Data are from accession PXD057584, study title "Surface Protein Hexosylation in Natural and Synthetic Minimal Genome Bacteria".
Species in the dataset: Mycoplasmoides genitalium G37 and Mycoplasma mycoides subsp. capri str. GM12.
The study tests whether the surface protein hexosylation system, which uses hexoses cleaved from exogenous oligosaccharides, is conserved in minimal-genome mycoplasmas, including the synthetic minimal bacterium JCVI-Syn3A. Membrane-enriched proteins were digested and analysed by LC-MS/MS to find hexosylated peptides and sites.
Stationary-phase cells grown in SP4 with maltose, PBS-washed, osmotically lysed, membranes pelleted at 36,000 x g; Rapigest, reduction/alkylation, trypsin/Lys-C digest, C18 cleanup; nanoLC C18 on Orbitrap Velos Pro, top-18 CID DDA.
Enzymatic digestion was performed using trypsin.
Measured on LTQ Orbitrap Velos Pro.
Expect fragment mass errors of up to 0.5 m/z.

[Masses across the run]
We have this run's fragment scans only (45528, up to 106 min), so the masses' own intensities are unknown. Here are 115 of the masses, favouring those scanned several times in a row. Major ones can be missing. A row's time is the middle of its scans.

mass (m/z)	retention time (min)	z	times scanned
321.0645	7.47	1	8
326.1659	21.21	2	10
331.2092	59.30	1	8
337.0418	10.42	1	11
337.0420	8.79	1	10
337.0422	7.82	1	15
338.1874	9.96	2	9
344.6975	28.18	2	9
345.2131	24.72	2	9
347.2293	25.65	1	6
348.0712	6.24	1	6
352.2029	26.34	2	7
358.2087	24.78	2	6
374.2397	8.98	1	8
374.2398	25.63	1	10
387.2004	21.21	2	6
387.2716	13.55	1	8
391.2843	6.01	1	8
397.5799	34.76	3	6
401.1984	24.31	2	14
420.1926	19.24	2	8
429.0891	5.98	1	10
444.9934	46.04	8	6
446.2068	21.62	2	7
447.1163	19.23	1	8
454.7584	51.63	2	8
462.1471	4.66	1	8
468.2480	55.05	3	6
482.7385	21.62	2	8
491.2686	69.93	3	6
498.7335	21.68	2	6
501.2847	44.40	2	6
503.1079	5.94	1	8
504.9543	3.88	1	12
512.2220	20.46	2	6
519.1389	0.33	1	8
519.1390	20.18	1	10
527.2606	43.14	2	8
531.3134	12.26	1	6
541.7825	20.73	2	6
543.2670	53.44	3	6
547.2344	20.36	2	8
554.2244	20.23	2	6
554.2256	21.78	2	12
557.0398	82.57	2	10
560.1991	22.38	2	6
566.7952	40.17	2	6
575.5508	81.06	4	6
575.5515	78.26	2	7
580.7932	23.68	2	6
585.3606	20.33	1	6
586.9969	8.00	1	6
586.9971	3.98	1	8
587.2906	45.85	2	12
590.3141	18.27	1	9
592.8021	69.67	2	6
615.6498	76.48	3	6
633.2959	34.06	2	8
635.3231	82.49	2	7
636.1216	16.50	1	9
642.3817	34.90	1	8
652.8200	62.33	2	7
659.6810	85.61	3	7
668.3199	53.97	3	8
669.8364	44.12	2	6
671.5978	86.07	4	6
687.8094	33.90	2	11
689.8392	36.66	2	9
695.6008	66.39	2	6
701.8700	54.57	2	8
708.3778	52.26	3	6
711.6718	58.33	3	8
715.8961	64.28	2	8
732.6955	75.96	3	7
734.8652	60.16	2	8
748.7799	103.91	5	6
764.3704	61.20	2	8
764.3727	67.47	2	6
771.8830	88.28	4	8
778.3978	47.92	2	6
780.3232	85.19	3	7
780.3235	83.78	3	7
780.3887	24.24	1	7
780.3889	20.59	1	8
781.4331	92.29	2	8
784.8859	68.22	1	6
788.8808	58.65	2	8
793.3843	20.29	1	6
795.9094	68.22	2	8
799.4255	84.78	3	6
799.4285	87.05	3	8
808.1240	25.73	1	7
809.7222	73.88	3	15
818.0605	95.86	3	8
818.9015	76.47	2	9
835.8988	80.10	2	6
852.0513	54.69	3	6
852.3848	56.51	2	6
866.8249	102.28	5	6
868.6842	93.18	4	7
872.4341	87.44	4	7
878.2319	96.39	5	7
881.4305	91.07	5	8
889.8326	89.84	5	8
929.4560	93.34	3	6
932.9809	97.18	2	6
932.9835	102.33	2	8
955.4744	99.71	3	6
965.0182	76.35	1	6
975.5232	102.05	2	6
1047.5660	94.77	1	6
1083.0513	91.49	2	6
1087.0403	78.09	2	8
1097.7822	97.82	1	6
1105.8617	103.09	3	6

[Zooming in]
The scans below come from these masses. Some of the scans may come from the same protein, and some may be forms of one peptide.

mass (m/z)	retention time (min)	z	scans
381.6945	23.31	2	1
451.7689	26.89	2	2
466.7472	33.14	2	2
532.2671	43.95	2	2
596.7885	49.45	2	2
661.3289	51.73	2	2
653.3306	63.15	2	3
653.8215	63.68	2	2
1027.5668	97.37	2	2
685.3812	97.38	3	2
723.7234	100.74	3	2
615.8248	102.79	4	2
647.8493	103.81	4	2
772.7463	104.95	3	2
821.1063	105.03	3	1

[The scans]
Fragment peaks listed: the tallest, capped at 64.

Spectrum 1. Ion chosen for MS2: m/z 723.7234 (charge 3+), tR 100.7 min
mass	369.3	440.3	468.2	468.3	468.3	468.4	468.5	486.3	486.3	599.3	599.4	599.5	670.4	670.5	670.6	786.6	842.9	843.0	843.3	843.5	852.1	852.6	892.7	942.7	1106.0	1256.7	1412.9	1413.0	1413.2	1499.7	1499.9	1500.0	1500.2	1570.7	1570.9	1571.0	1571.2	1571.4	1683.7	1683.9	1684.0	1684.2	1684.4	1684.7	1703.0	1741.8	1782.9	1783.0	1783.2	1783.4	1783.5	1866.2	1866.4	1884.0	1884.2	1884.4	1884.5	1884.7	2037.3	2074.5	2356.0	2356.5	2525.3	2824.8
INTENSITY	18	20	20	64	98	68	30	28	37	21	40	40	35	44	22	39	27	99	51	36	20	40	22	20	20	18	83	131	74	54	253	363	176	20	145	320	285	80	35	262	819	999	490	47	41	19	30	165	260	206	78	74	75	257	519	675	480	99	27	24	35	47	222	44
Explained peaks:
1413.0  y12
1500.0  y13 +S
1571.0  y14 +A
1684.2  y15 +I
842.9  y15++
1783.2  y16 +V
1884.4  y17 +T
942.7  y17++
486.3  b5
599.4  b6 +I
670.5  b7 +A
1866.2  y17-H2O
2037.3  y19-NH3
468.3  b5-H2O
Assignment: DGITVIASNPVDVITHVYQK
Certainty: 80%

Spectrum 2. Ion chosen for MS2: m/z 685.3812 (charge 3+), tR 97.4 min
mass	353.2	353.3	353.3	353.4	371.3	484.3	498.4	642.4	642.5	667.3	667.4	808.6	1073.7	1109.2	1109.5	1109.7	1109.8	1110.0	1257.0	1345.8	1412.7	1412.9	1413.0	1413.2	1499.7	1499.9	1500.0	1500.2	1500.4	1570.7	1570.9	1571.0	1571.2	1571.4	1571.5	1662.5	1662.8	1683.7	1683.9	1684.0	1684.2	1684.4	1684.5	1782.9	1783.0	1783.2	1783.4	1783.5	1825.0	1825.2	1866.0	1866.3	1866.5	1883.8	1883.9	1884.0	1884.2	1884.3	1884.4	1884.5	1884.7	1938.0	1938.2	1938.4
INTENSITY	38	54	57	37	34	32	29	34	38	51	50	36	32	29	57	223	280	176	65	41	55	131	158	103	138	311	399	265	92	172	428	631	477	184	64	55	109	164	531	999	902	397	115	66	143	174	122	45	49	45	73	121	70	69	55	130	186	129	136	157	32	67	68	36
Explained peaks: -
Assignment: unknown

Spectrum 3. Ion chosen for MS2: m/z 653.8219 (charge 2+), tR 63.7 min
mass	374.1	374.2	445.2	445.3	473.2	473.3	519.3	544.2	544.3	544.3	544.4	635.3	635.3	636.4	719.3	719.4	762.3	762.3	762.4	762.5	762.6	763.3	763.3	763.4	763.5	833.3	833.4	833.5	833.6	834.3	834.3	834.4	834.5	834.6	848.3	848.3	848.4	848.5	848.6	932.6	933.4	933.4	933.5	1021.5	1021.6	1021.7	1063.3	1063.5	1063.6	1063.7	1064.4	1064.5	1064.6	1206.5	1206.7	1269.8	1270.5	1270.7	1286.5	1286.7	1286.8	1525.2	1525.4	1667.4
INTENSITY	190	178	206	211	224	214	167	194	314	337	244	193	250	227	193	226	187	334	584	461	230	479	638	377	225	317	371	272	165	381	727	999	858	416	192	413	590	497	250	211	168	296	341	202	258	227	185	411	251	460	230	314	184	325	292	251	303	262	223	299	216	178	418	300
Explained peaks:
763.3  y7
834.4  y8 +A
933.5  y9 +V
1064.5  y10 +M
374.1  b3 +LEM
473.2  b4 +V
544.3  b5 +A
445.3  a4
Assignment: LEMVAGN(deam)AEIMK
Certainty: 40%

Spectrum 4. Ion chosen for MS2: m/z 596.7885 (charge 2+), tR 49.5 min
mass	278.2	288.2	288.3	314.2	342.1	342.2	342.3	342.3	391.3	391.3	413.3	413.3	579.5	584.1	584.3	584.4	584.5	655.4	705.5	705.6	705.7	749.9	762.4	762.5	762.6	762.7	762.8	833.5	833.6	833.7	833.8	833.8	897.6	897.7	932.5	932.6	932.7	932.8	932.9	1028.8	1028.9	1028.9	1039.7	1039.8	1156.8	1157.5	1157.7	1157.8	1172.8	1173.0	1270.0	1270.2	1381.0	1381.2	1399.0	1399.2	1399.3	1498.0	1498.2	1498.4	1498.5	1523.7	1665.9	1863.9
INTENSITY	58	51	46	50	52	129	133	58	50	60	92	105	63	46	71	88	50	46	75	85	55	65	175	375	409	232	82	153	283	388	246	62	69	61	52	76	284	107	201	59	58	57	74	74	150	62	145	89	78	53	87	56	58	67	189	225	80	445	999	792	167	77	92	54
Explained peaks:
278.2  y2 +MK
391.3  y3 +I
705.6  y6 +NAE
762.6  y7 +G
833.7  y8 +A
932.7  y9 +V
342.3  b3-H2O
413.3  b4-H2O
584.4  b6-H2O
655.4  b7-H2O
897.6  b9-H2O
1028.8  b10-H2O
Assignment: EMVAGNAEIMK
Certainty: 90%

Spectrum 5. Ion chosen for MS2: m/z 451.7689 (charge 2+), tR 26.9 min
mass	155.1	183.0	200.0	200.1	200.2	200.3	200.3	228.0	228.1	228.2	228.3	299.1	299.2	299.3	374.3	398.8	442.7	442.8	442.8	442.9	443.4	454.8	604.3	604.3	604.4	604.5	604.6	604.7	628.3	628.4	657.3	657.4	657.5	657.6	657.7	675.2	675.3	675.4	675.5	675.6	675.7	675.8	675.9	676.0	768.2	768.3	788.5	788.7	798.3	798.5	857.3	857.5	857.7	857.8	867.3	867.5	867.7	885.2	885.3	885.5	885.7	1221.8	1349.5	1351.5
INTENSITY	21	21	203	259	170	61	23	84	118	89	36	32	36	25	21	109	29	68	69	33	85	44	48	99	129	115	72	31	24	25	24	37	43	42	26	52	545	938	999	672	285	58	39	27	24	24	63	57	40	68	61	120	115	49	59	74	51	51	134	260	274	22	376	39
Explained peaks:
374.3  y3 +VKK
604.4  y5 +TE
675.5  y6 +A
788.5  y7 +I
228.1  b2 +NI
299.2  b3 +A
628.4  b6 +TEV
657.5  y6-H2O
200.1  a2
442.8  precursor-H2O++
Assignment: NIATEVKK
Certainty: 95%

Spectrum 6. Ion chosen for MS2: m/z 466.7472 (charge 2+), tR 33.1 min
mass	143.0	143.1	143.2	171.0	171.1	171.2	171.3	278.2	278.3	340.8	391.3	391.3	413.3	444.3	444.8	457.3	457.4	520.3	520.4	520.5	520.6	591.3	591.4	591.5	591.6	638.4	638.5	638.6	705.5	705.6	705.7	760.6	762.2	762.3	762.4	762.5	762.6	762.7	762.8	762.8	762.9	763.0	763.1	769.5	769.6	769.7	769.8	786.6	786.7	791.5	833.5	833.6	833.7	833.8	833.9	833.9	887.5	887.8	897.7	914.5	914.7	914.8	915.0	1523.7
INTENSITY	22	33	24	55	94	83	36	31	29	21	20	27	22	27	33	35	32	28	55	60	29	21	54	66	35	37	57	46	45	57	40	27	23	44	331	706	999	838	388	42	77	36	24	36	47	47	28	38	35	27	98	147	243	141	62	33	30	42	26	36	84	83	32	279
Compared with scan 4, this peptide measures about 260.08 Da lighter. The peaks in common include scan 4's y2, y3, y6, y7 and y8.
Explained peaks:
278.2  y2 +MK
391.3  y3 +I
520.5  y4 +E
591.5  y5 +A
705.6  y6 +N
762.6  y7 +G
833.7  y8 +A
171.1  b2 +VA
413.3  b5 +GNA
786.6  b8 +EIM
638.5  b7-NH3
769.7  b8-NH3
143.2  a2
Assignment: VAGNAEIMK
Certainty: 90%

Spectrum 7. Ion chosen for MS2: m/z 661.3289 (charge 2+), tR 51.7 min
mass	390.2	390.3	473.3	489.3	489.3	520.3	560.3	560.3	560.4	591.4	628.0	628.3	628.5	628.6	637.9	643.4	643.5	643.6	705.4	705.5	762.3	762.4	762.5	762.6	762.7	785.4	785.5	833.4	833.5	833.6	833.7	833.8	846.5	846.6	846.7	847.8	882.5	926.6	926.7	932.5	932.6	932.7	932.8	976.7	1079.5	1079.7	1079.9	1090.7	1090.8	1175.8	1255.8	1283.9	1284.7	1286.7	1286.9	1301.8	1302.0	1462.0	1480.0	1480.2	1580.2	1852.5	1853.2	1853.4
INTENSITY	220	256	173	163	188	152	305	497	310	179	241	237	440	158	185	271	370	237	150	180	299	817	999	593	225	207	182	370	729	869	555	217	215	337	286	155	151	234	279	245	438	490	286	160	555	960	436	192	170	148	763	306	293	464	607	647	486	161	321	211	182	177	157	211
Compared with scan 4, the neutral mass is about 129.08 Da heavier. Recurring here: scan 4's y6, y7, y8 and y9. Shifted by that mass: that scan's y3 to 520.3 (y4 here).
Explained peaks:
520.3  y4
591.4  y5 +A
705.5  y6 +N
762.5  y7 +G
833.6  y8 +A
932.7  y9 +V
1079.7  y10 +M(ox)
390.3  b3 +LEM(ox)
489.3  b4 +V
560.3  b5 +A
1175.8  b11
785.4  b8-NH3
Assignment: LEM(ox)VAGNAEIMK
Certainty: 90%

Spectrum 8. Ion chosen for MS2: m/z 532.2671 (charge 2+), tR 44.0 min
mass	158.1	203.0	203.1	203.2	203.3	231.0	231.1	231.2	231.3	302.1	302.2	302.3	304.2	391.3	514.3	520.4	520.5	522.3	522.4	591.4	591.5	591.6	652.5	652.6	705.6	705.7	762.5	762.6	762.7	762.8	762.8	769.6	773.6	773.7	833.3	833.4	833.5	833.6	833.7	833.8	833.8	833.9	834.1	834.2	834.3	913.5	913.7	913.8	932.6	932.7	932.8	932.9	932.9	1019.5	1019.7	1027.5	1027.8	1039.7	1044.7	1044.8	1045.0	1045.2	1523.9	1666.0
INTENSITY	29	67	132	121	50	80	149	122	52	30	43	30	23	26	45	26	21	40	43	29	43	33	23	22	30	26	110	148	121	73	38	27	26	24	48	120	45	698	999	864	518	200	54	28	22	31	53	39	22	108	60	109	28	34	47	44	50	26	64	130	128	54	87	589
Against scan 4, this peptide measures about 129.04 Da lighter. Recurring here: scan 4's y3, y6, y7, y8 and y9.
Explained peaks:
391.3  y3 +IMK
520.4  y4 +E
591.5  y5 +A
705.6  y6 +N
762.6  y7 +G
833.7  y8 +A
932.9  y9 +V
231.1  b2 +MV
302.2  b3 +A
769.6  b8-NH3
203.1  a2
Assignment: MVAGNAEIMK
Certainty: 90%

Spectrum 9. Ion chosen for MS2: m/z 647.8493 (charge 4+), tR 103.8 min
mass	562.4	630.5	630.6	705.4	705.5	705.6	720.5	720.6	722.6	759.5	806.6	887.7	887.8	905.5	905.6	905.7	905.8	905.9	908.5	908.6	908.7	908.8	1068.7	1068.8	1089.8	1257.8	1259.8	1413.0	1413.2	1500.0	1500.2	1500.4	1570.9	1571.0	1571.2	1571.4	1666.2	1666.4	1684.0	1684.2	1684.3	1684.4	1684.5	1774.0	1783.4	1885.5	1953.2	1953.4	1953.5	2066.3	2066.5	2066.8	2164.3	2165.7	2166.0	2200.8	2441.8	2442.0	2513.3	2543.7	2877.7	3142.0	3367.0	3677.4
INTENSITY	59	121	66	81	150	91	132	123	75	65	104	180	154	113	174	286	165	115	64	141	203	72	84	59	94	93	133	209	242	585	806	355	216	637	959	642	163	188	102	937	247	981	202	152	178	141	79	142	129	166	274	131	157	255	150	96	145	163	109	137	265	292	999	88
Explained peaks:
1413.2  y12
1500.2  y13 +S
1571.2  y14 +A
1684.4  y15 +I
562.4  y15+++
1783.4  y16 +V
705.5  b7
806.6  b8 +T
905.7  b9 +V
1089.8  b11 +IA
1666.2  y15-H2O
887.7  b9-H2O
Assignment: KSGFDGITVIASNPVDVITHVYQK
Certainty: 90%

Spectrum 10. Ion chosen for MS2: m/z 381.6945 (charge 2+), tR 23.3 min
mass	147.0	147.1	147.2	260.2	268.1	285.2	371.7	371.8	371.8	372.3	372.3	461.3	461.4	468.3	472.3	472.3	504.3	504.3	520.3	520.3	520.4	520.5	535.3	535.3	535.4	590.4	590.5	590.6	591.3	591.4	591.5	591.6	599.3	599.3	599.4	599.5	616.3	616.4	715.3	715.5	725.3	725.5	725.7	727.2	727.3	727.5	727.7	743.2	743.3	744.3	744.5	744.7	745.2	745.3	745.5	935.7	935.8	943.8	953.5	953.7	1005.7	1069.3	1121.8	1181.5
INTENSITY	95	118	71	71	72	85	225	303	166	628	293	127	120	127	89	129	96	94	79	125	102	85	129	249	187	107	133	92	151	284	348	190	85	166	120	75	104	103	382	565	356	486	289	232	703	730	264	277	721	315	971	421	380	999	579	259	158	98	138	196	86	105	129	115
Explained peaks:
147.1  y1 +K
520.3  y4 +EIM
591.5  y5 +A
372.3  b4
616.3  b6 +IM
260.2  y2-H2O
468.3  b5-NH3
599.3  b6-NH3
Assignment: GNAEIMK
Certainty: 40%

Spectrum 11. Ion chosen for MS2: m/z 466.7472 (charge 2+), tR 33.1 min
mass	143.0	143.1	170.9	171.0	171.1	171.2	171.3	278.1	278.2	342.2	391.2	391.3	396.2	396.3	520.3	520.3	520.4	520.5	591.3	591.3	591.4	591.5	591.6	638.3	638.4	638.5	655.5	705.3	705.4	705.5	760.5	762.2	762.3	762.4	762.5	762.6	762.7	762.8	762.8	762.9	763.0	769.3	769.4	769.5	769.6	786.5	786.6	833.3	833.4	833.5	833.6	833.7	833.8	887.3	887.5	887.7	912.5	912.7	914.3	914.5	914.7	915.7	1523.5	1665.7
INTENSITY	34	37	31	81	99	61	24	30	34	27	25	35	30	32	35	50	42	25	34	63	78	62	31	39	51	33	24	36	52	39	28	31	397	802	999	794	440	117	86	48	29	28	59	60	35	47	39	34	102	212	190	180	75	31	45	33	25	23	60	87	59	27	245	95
Same precursor as scan 6 and at about the same time. Shared peaks include scan 6's b8, y2, y3, y4, y5, y6, y7 and y8.
Explained peaks:
278.2  y2 +MK
391.3  y3 +I
520.3  y4 +E
591.4  y5 +A
705.4  y6 +N
762.5  y7 +G
833.5  y8 +A
171.1  b2 +VA
342.2  b4 +GN
655.5  b7 +AEI
786.5  b8 +M
396.3  b5-NH3
638.4  b7-NH3
769.5  b8-NH3
143.1  a2
Assignment: VAGNAEIMK
Certainty: 90%

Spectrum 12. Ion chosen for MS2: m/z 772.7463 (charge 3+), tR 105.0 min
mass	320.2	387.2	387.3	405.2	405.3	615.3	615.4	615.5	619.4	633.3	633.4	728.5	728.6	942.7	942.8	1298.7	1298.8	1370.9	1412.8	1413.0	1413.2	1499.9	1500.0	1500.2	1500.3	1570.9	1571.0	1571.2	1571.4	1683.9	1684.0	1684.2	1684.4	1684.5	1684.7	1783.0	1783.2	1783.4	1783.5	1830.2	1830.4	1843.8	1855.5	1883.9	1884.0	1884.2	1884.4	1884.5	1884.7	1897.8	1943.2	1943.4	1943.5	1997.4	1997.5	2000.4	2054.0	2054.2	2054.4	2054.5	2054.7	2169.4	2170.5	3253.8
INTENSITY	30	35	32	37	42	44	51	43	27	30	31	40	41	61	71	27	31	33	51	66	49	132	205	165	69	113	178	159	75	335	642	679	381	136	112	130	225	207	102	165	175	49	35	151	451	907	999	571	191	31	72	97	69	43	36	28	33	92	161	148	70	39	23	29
Relative to scan 9, this peptide measures about 272.15 Da lighter. Recurring here: that scan's y12, y13, y14, y15 and y16. Shifted by that mass: scan 9's b9 to 633.4 (b6 here).
Explained peaks:
1298.8  y11
1413.0  y12 +N
1500.0  y13 +S
1571.0  y14 +A
1684.2  y15 +I
1783.2  y16 +V
1884.4  y17 +T
942.8  y17++
1997.4  y18 +I
2054.4  y19 +G
2169.4  y20 +D
320.2  b3 +FDG
633.4  b6 +ITV
615.4  b6-H2O
728.6  b7-H2O
2170.5  y20 13C
Assignment: FDGITVIASNPVDVITHVYQK
Certainty: 90%

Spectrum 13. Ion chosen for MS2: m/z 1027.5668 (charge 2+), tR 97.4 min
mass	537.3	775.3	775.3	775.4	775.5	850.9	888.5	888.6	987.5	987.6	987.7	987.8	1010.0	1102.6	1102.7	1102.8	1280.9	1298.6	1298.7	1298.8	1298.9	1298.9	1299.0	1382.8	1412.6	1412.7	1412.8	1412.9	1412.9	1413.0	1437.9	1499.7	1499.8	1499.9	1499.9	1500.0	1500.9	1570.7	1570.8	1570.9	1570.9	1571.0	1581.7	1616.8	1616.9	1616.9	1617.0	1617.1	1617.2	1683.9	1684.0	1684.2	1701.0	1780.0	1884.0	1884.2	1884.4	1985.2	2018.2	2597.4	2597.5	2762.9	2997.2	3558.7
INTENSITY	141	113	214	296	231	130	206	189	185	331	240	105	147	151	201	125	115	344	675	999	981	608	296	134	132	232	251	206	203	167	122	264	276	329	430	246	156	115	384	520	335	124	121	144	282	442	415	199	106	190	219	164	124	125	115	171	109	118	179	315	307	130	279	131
Relative to scan 12, this peptide measures about 262.10 Da lighter. Recurring here: that scan's y11, y12, y13, y14, y15 and y17.
Explained peaks:
537.3  y4
775.4  y6 +TH
888.5  y7 +I
987.6  y8 +V
1102.7  y9 +D
1298.8  y11 +PV
1412.8  y12 +N
1499.9  y13 +S
1570.9  y14 +A
1684.0  y15 +I
1884.2  y17 +TV
1616.9  b16
1780.0  b17 +Y
1280.9  y11-H2O
Assignment: GITVIASNPVDVITHVYQK
Certainty: 99%

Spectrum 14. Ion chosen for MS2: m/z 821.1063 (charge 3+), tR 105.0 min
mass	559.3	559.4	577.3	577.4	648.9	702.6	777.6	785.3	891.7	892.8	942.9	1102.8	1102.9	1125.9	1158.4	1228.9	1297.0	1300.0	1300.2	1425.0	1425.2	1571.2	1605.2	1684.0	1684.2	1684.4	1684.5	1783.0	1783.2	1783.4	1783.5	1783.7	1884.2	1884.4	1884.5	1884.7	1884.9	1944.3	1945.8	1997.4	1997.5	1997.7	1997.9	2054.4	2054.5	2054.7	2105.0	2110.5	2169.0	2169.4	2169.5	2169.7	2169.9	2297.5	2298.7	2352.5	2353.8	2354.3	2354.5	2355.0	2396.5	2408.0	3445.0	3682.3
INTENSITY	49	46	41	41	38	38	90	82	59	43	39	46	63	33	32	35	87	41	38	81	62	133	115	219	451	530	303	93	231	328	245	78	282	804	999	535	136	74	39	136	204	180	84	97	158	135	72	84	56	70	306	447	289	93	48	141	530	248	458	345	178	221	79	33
Explained peaks:
1102.9  y9
1571.2  y14
1684.4  y15 +I
1783.4  y16 +V
1884.4  y17 +T
942.9  y17++
1997.5  y18 +I
2054.5  y19 +G
2169.5  y20 +D
577.4  b6
777.6  b8 +TV
559.4  b6-H2O
2297.5  b22-NH3
2298.7  b22-NH3 13C
Assignment: SGFDGITVIASNPVDVITHVYQK at M+1
Certainty: 30%

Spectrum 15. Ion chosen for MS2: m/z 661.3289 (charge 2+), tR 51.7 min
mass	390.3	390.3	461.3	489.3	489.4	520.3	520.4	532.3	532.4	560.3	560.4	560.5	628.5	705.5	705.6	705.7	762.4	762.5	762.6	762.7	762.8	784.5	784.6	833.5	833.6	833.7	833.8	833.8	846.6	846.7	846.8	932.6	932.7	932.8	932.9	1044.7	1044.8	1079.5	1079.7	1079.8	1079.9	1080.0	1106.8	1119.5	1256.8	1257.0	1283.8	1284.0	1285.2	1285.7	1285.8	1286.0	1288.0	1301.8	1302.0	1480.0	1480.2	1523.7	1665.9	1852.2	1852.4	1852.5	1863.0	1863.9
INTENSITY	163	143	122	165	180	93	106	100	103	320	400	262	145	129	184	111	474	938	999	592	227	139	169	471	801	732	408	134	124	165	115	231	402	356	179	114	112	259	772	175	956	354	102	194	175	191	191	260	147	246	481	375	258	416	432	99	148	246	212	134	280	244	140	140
Same precursor as scan 7 and at about the same time. Shared peaks include scan 7's b4, b5, y4, y6, y7, y8, y9 and y10.
Explained peaks:
520.4  y4
705.6  y6 +NA
762.6  y7 +G
833.6  y8 +A
932.7  y9 +V
1079.9  y10 +M(ox)
390.3  b3 +LEM(ox)
489.4  b4 +V
560.4  b5 +A
1044.7  b10
784.6  b8-H2O
461.3  a4
532.4  a5
Assignment: LEM(ox)VAGNAEIMK
Certainty: 90%

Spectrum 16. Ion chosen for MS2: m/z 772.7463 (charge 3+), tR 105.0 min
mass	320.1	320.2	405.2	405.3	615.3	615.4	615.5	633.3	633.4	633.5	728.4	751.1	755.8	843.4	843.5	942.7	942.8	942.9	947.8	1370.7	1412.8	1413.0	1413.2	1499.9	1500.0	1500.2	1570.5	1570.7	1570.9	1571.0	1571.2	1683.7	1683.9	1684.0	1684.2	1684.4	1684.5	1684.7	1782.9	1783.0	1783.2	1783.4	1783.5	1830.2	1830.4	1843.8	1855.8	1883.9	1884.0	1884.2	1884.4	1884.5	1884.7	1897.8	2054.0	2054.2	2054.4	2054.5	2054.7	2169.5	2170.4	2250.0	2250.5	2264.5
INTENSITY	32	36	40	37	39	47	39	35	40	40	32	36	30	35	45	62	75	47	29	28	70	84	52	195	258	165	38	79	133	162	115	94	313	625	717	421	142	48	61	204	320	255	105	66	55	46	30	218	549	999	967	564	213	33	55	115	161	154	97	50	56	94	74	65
Same precursor as scan 12 and at about the same time. Recurring here: that scan's y13, y14, y15, y16, y17, y17++, y19 and y20.
Explained peaks:
1413.0  y12
1500.0  y13 +S
1571.0  y14 +A
1684.2  y15 +I
1783.2  y16 +V
1884.2  y17 +T
942.8  y17++
2054.4  y19 +GI
2169.5  y20 +D
320.2  b3 +FDG
633.4  b6 +ITV
615.4  b6-H2O
Assignment: FDGITVIASNPVDVITHVYQK
Certainty: 80%

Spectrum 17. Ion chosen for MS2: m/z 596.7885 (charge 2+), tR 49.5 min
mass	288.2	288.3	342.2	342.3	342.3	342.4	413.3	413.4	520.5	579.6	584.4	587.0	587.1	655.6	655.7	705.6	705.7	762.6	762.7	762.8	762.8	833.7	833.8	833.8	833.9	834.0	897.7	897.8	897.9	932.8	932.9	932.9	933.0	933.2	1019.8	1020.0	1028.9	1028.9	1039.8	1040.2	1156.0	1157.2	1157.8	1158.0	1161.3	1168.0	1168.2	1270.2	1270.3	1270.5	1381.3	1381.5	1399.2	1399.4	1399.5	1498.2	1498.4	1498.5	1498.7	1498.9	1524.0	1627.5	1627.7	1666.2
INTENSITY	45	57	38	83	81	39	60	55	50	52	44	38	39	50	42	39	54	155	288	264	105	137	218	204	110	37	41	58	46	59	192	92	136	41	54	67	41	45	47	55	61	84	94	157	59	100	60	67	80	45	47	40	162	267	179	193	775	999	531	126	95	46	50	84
The same precursor as scan 4 and at about the same time. The peaks in common include scan 4's y6, y7, y8 and y9.
Explained peaks:
520.5  y4
705.7  y6 +NA
762.7  y7 +G
833.8  y8 +A
932.9  y9 +V
342.3  b3-H2O
413.3  b4-H2O
655.6  b7-H2O
897.8  b9-H2O
1028.9  b10-H2O
Assignment: EMVAGNAEIMK
Certainty: 85%

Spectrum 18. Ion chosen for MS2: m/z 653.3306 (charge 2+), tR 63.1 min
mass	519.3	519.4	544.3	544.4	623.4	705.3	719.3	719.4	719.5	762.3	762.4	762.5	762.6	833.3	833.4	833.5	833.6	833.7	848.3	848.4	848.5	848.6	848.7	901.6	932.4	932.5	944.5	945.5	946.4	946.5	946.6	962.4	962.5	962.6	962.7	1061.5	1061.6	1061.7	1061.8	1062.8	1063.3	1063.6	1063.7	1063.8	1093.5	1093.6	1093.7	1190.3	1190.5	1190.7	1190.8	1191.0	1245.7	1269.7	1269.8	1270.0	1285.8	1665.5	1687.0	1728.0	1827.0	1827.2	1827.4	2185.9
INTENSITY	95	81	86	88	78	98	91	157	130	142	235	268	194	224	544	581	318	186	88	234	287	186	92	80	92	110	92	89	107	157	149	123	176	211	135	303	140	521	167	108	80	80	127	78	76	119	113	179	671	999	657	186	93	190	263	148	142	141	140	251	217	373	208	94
Compared with scan 7, this peptide measures about 16.00 Da lighter. The peaks in common include that scan's y6, y7, y8 and y9. Moved by the same mass: that scan's b5 to 544.4, y10 to 1063.7.
Explained peaks:
705.3  y6
762.5  y7 +G
833.5  y8 +A
932.5  y9 +V
1063.7  y10 +M
544.4  b5
Assignment: LEMVAGNAEIMK
Certainty: 90%

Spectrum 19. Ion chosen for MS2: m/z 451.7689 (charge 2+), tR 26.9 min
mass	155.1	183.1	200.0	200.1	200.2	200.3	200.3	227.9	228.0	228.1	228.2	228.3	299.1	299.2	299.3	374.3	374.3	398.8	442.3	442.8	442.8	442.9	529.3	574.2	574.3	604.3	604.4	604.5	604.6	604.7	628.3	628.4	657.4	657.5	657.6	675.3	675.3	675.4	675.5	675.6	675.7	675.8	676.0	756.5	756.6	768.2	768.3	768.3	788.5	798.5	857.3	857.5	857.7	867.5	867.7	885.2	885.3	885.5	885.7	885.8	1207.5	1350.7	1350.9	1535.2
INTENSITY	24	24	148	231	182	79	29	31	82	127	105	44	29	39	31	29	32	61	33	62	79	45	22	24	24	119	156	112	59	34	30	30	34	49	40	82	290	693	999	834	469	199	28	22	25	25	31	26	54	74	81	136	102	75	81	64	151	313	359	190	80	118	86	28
Same precursor as scan 5 and at about the same time. Shared peaks include that scan's b2, b3, b6, y3, y5, y6 and y7.
Explained peaks:
374.3  y3 +VKK
604.4  y5 +TE
675.5  y6 +A
788.5  y7 +I
228.1  b2 +NI
299.2  b3 +A
529.3  b5 +TE
628.4  b6 +V
756.6  b7 +K
657.5  y6-H2O
200.1  a2
442.8  precursor-H2O++
Assignment: NIATEVKK
Certainty: 90%

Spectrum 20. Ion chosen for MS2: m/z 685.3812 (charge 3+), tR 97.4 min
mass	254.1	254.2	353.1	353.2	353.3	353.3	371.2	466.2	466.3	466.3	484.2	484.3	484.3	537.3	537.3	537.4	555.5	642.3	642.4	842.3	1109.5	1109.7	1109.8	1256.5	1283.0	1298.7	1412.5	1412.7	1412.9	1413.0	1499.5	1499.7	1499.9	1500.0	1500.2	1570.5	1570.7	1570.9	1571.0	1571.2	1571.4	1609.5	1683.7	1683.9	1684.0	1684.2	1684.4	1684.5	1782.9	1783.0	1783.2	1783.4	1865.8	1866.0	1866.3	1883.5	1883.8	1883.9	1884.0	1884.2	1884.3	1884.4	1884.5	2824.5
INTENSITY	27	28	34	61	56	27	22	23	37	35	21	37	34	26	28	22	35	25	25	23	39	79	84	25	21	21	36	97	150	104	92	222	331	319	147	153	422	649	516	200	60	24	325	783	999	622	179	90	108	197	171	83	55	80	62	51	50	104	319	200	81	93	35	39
The same neutral mass as scan 13, in a different charge state and at about the same time. The peaks in common include scan 13's y11, y12, y13, y14, y15 and y17.
Explained peaks:
1298.7  y11
1412.9  y12 +N
1499.9  y13 +S
1570.9  y14 +A
1684.0  y15 +I
1783.0  y16 +V
1884.0  y17 +T
371.2  b4
484.3  b5 +I
555.5  b6 +A
642.3  b7 +S
1866.0  y17-H2O
254.2  b3-H2O
353.2  b4-H2O
466.3  b5-H2O
Assignment: GITVIASNPVDVITHVYQK
Certainty: 90%

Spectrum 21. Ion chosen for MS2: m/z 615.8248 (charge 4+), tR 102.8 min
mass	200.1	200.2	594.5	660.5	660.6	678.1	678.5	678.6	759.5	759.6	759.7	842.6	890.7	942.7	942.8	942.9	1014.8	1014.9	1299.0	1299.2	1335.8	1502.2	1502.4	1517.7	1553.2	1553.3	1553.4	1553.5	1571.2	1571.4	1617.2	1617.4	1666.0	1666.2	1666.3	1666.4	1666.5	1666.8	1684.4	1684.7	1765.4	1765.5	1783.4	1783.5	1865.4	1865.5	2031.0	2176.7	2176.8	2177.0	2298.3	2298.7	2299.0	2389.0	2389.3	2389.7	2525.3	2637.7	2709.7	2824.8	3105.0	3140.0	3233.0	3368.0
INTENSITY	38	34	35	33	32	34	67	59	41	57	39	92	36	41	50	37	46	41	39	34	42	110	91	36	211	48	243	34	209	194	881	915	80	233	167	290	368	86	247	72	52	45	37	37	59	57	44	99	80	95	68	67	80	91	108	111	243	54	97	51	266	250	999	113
Explained peaks:
842.6  y15++
942.8  y17++ +TV
678.5  b7
890.7  b9 +VI
1666.0  y15-H2O
1666.8  y15-NH3
2298.3  y21-H2O
759.5  b8-H2O
Assignment: SGFDGITVIASNPVDVITHVYQK
Certainty: 60%

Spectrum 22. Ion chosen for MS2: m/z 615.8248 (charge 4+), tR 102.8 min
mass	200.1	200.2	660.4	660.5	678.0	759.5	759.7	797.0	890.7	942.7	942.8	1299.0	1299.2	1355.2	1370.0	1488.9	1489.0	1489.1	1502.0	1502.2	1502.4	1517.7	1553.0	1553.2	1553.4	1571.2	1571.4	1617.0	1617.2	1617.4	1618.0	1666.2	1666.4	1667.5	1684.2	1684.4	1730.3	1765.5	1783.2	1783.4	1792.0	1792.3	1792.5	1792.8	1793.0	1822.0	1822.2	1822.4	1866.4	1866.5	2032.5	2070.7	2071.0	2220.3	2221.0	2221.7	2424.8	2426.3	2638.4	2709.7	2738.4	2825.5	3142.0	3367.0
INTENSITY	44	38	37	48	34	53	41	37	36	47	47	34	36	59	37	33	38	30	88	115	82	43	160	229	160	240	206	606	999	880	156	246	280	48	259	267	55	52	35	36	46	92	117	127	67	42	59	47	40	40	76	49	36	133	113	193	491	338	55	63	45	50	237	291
Compared with scan 9, the neutral mass is about 128.10 Da lighter. Shared peaks include that scan's y14, y15 and y16.
Explained peaks:
1299.2  y11
1571.2  y14 +ASN
1684.4  y15 +I
1783.4  y16 +V
942.7  y17++ +T
890.7  b9
1553.2  y14-H2O
1666.2  y15-H2O
1866.4  y17-H2O
660.5  b7-H2O
759.5  b8-H2O
Assignment: SGFDGITVIASNPVDVITHVYQK
Certainty: 60%

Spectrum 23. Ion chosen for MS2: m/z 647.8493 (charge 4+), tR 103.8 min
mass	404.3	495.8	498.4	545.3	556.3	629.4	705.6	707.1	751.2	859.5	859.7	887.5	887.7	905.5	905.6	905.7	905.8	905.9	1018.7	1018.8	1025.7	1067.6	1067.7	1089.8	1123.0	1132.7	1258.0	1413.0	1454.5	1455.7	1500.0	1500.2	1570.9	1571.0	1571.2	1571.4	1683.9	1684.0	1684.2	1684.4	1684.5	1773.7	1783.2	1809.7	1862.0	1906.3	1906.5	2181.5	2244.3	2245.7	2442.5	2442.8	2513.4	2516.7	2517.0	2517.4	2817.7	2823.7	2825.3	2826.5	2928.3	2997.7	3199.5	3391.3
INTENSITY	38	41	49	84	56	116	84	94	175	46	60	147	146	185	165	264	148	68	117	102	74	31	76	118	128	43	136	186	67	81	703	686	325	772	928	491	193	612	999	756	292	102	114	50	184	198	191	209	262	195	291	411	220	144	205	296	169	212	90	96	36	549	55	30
The same precursor as scan 9 and at about the same time. The peaks in common include that scan's b7, b9, b11, y12, y13, y14, y15 and y16.
Explained peaks:
1413.0  y12
707.1  y12++
1500.0  y13 +S
1571.2  y14 +A
1684.2  y15 +I
1783.2  y16 +V
705.6  b7
905.7  b9 +TV
1018.7  b10 +I
1089.8  b11 +A
545.3  b11++
2442.5  b23
556.3  y15-H2O+++
887.5  b9-H2O
Assignment: KSGFDGITVIASNPVDVITHVYQK
Certainty: 90%

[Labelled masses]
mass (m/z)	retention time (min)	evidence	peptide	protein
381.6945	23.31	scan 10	GNAEIMK (only a guess)	ldh, if the peptide is right
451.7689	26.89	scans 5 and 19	NIATEVKK	ldh
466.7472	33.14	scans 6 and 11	VAGNAEIMK	ldh
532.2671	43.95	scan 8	MVAGNAEIMK	ldh
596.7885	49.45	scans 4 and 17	EMVAGNAEIMK	ldh
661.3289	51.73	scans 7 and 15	LEM(ox)VAGNAEIMK	ldh
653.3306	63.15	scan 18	LEMVAGNAEIMK	ldh
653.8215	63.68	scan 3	LEMVAGN(deam)AEIMK (only a guess)	ldh, if the peptide is right
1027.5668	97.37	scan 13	GITVIASNPVDVITHVYQK	ldh
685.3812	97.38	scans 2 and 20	GITVIASNPVDVITHVYQK	ldh
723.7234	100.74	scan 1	DGITVIASNPVDVITHVYQK (uncertain)	ldh, if the peptide is right
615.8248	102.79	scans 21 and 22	SGFDGITVIASNPVDVITHVYQK (uncertain)	ldh, if the peptide is right
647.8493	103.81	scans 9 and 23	KSGFDGITVIASNPVDVITHVYQK	ldh
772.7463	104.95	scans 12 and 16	FDGITVIASNPVDVITHVYQK	ldh
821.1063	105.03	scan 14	SGFDGITVIASNPVDVITHVYQK at M+1 (only a guess)	ldh, if the peptide is right

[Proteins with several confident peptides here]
- Scans 4, 5, 6, 7, 8, 9, 11, 12, 13, 15, 17, 18, 19, 20 and 23: 8 peptides of L-lactate dehydrogenase (ldh, P62054, Mycoplasma mycoides). These scans cover residues 93-135 of its 318 residues. Scans 1, 3, 10, 14, 16, 21 and 22 may belong here too.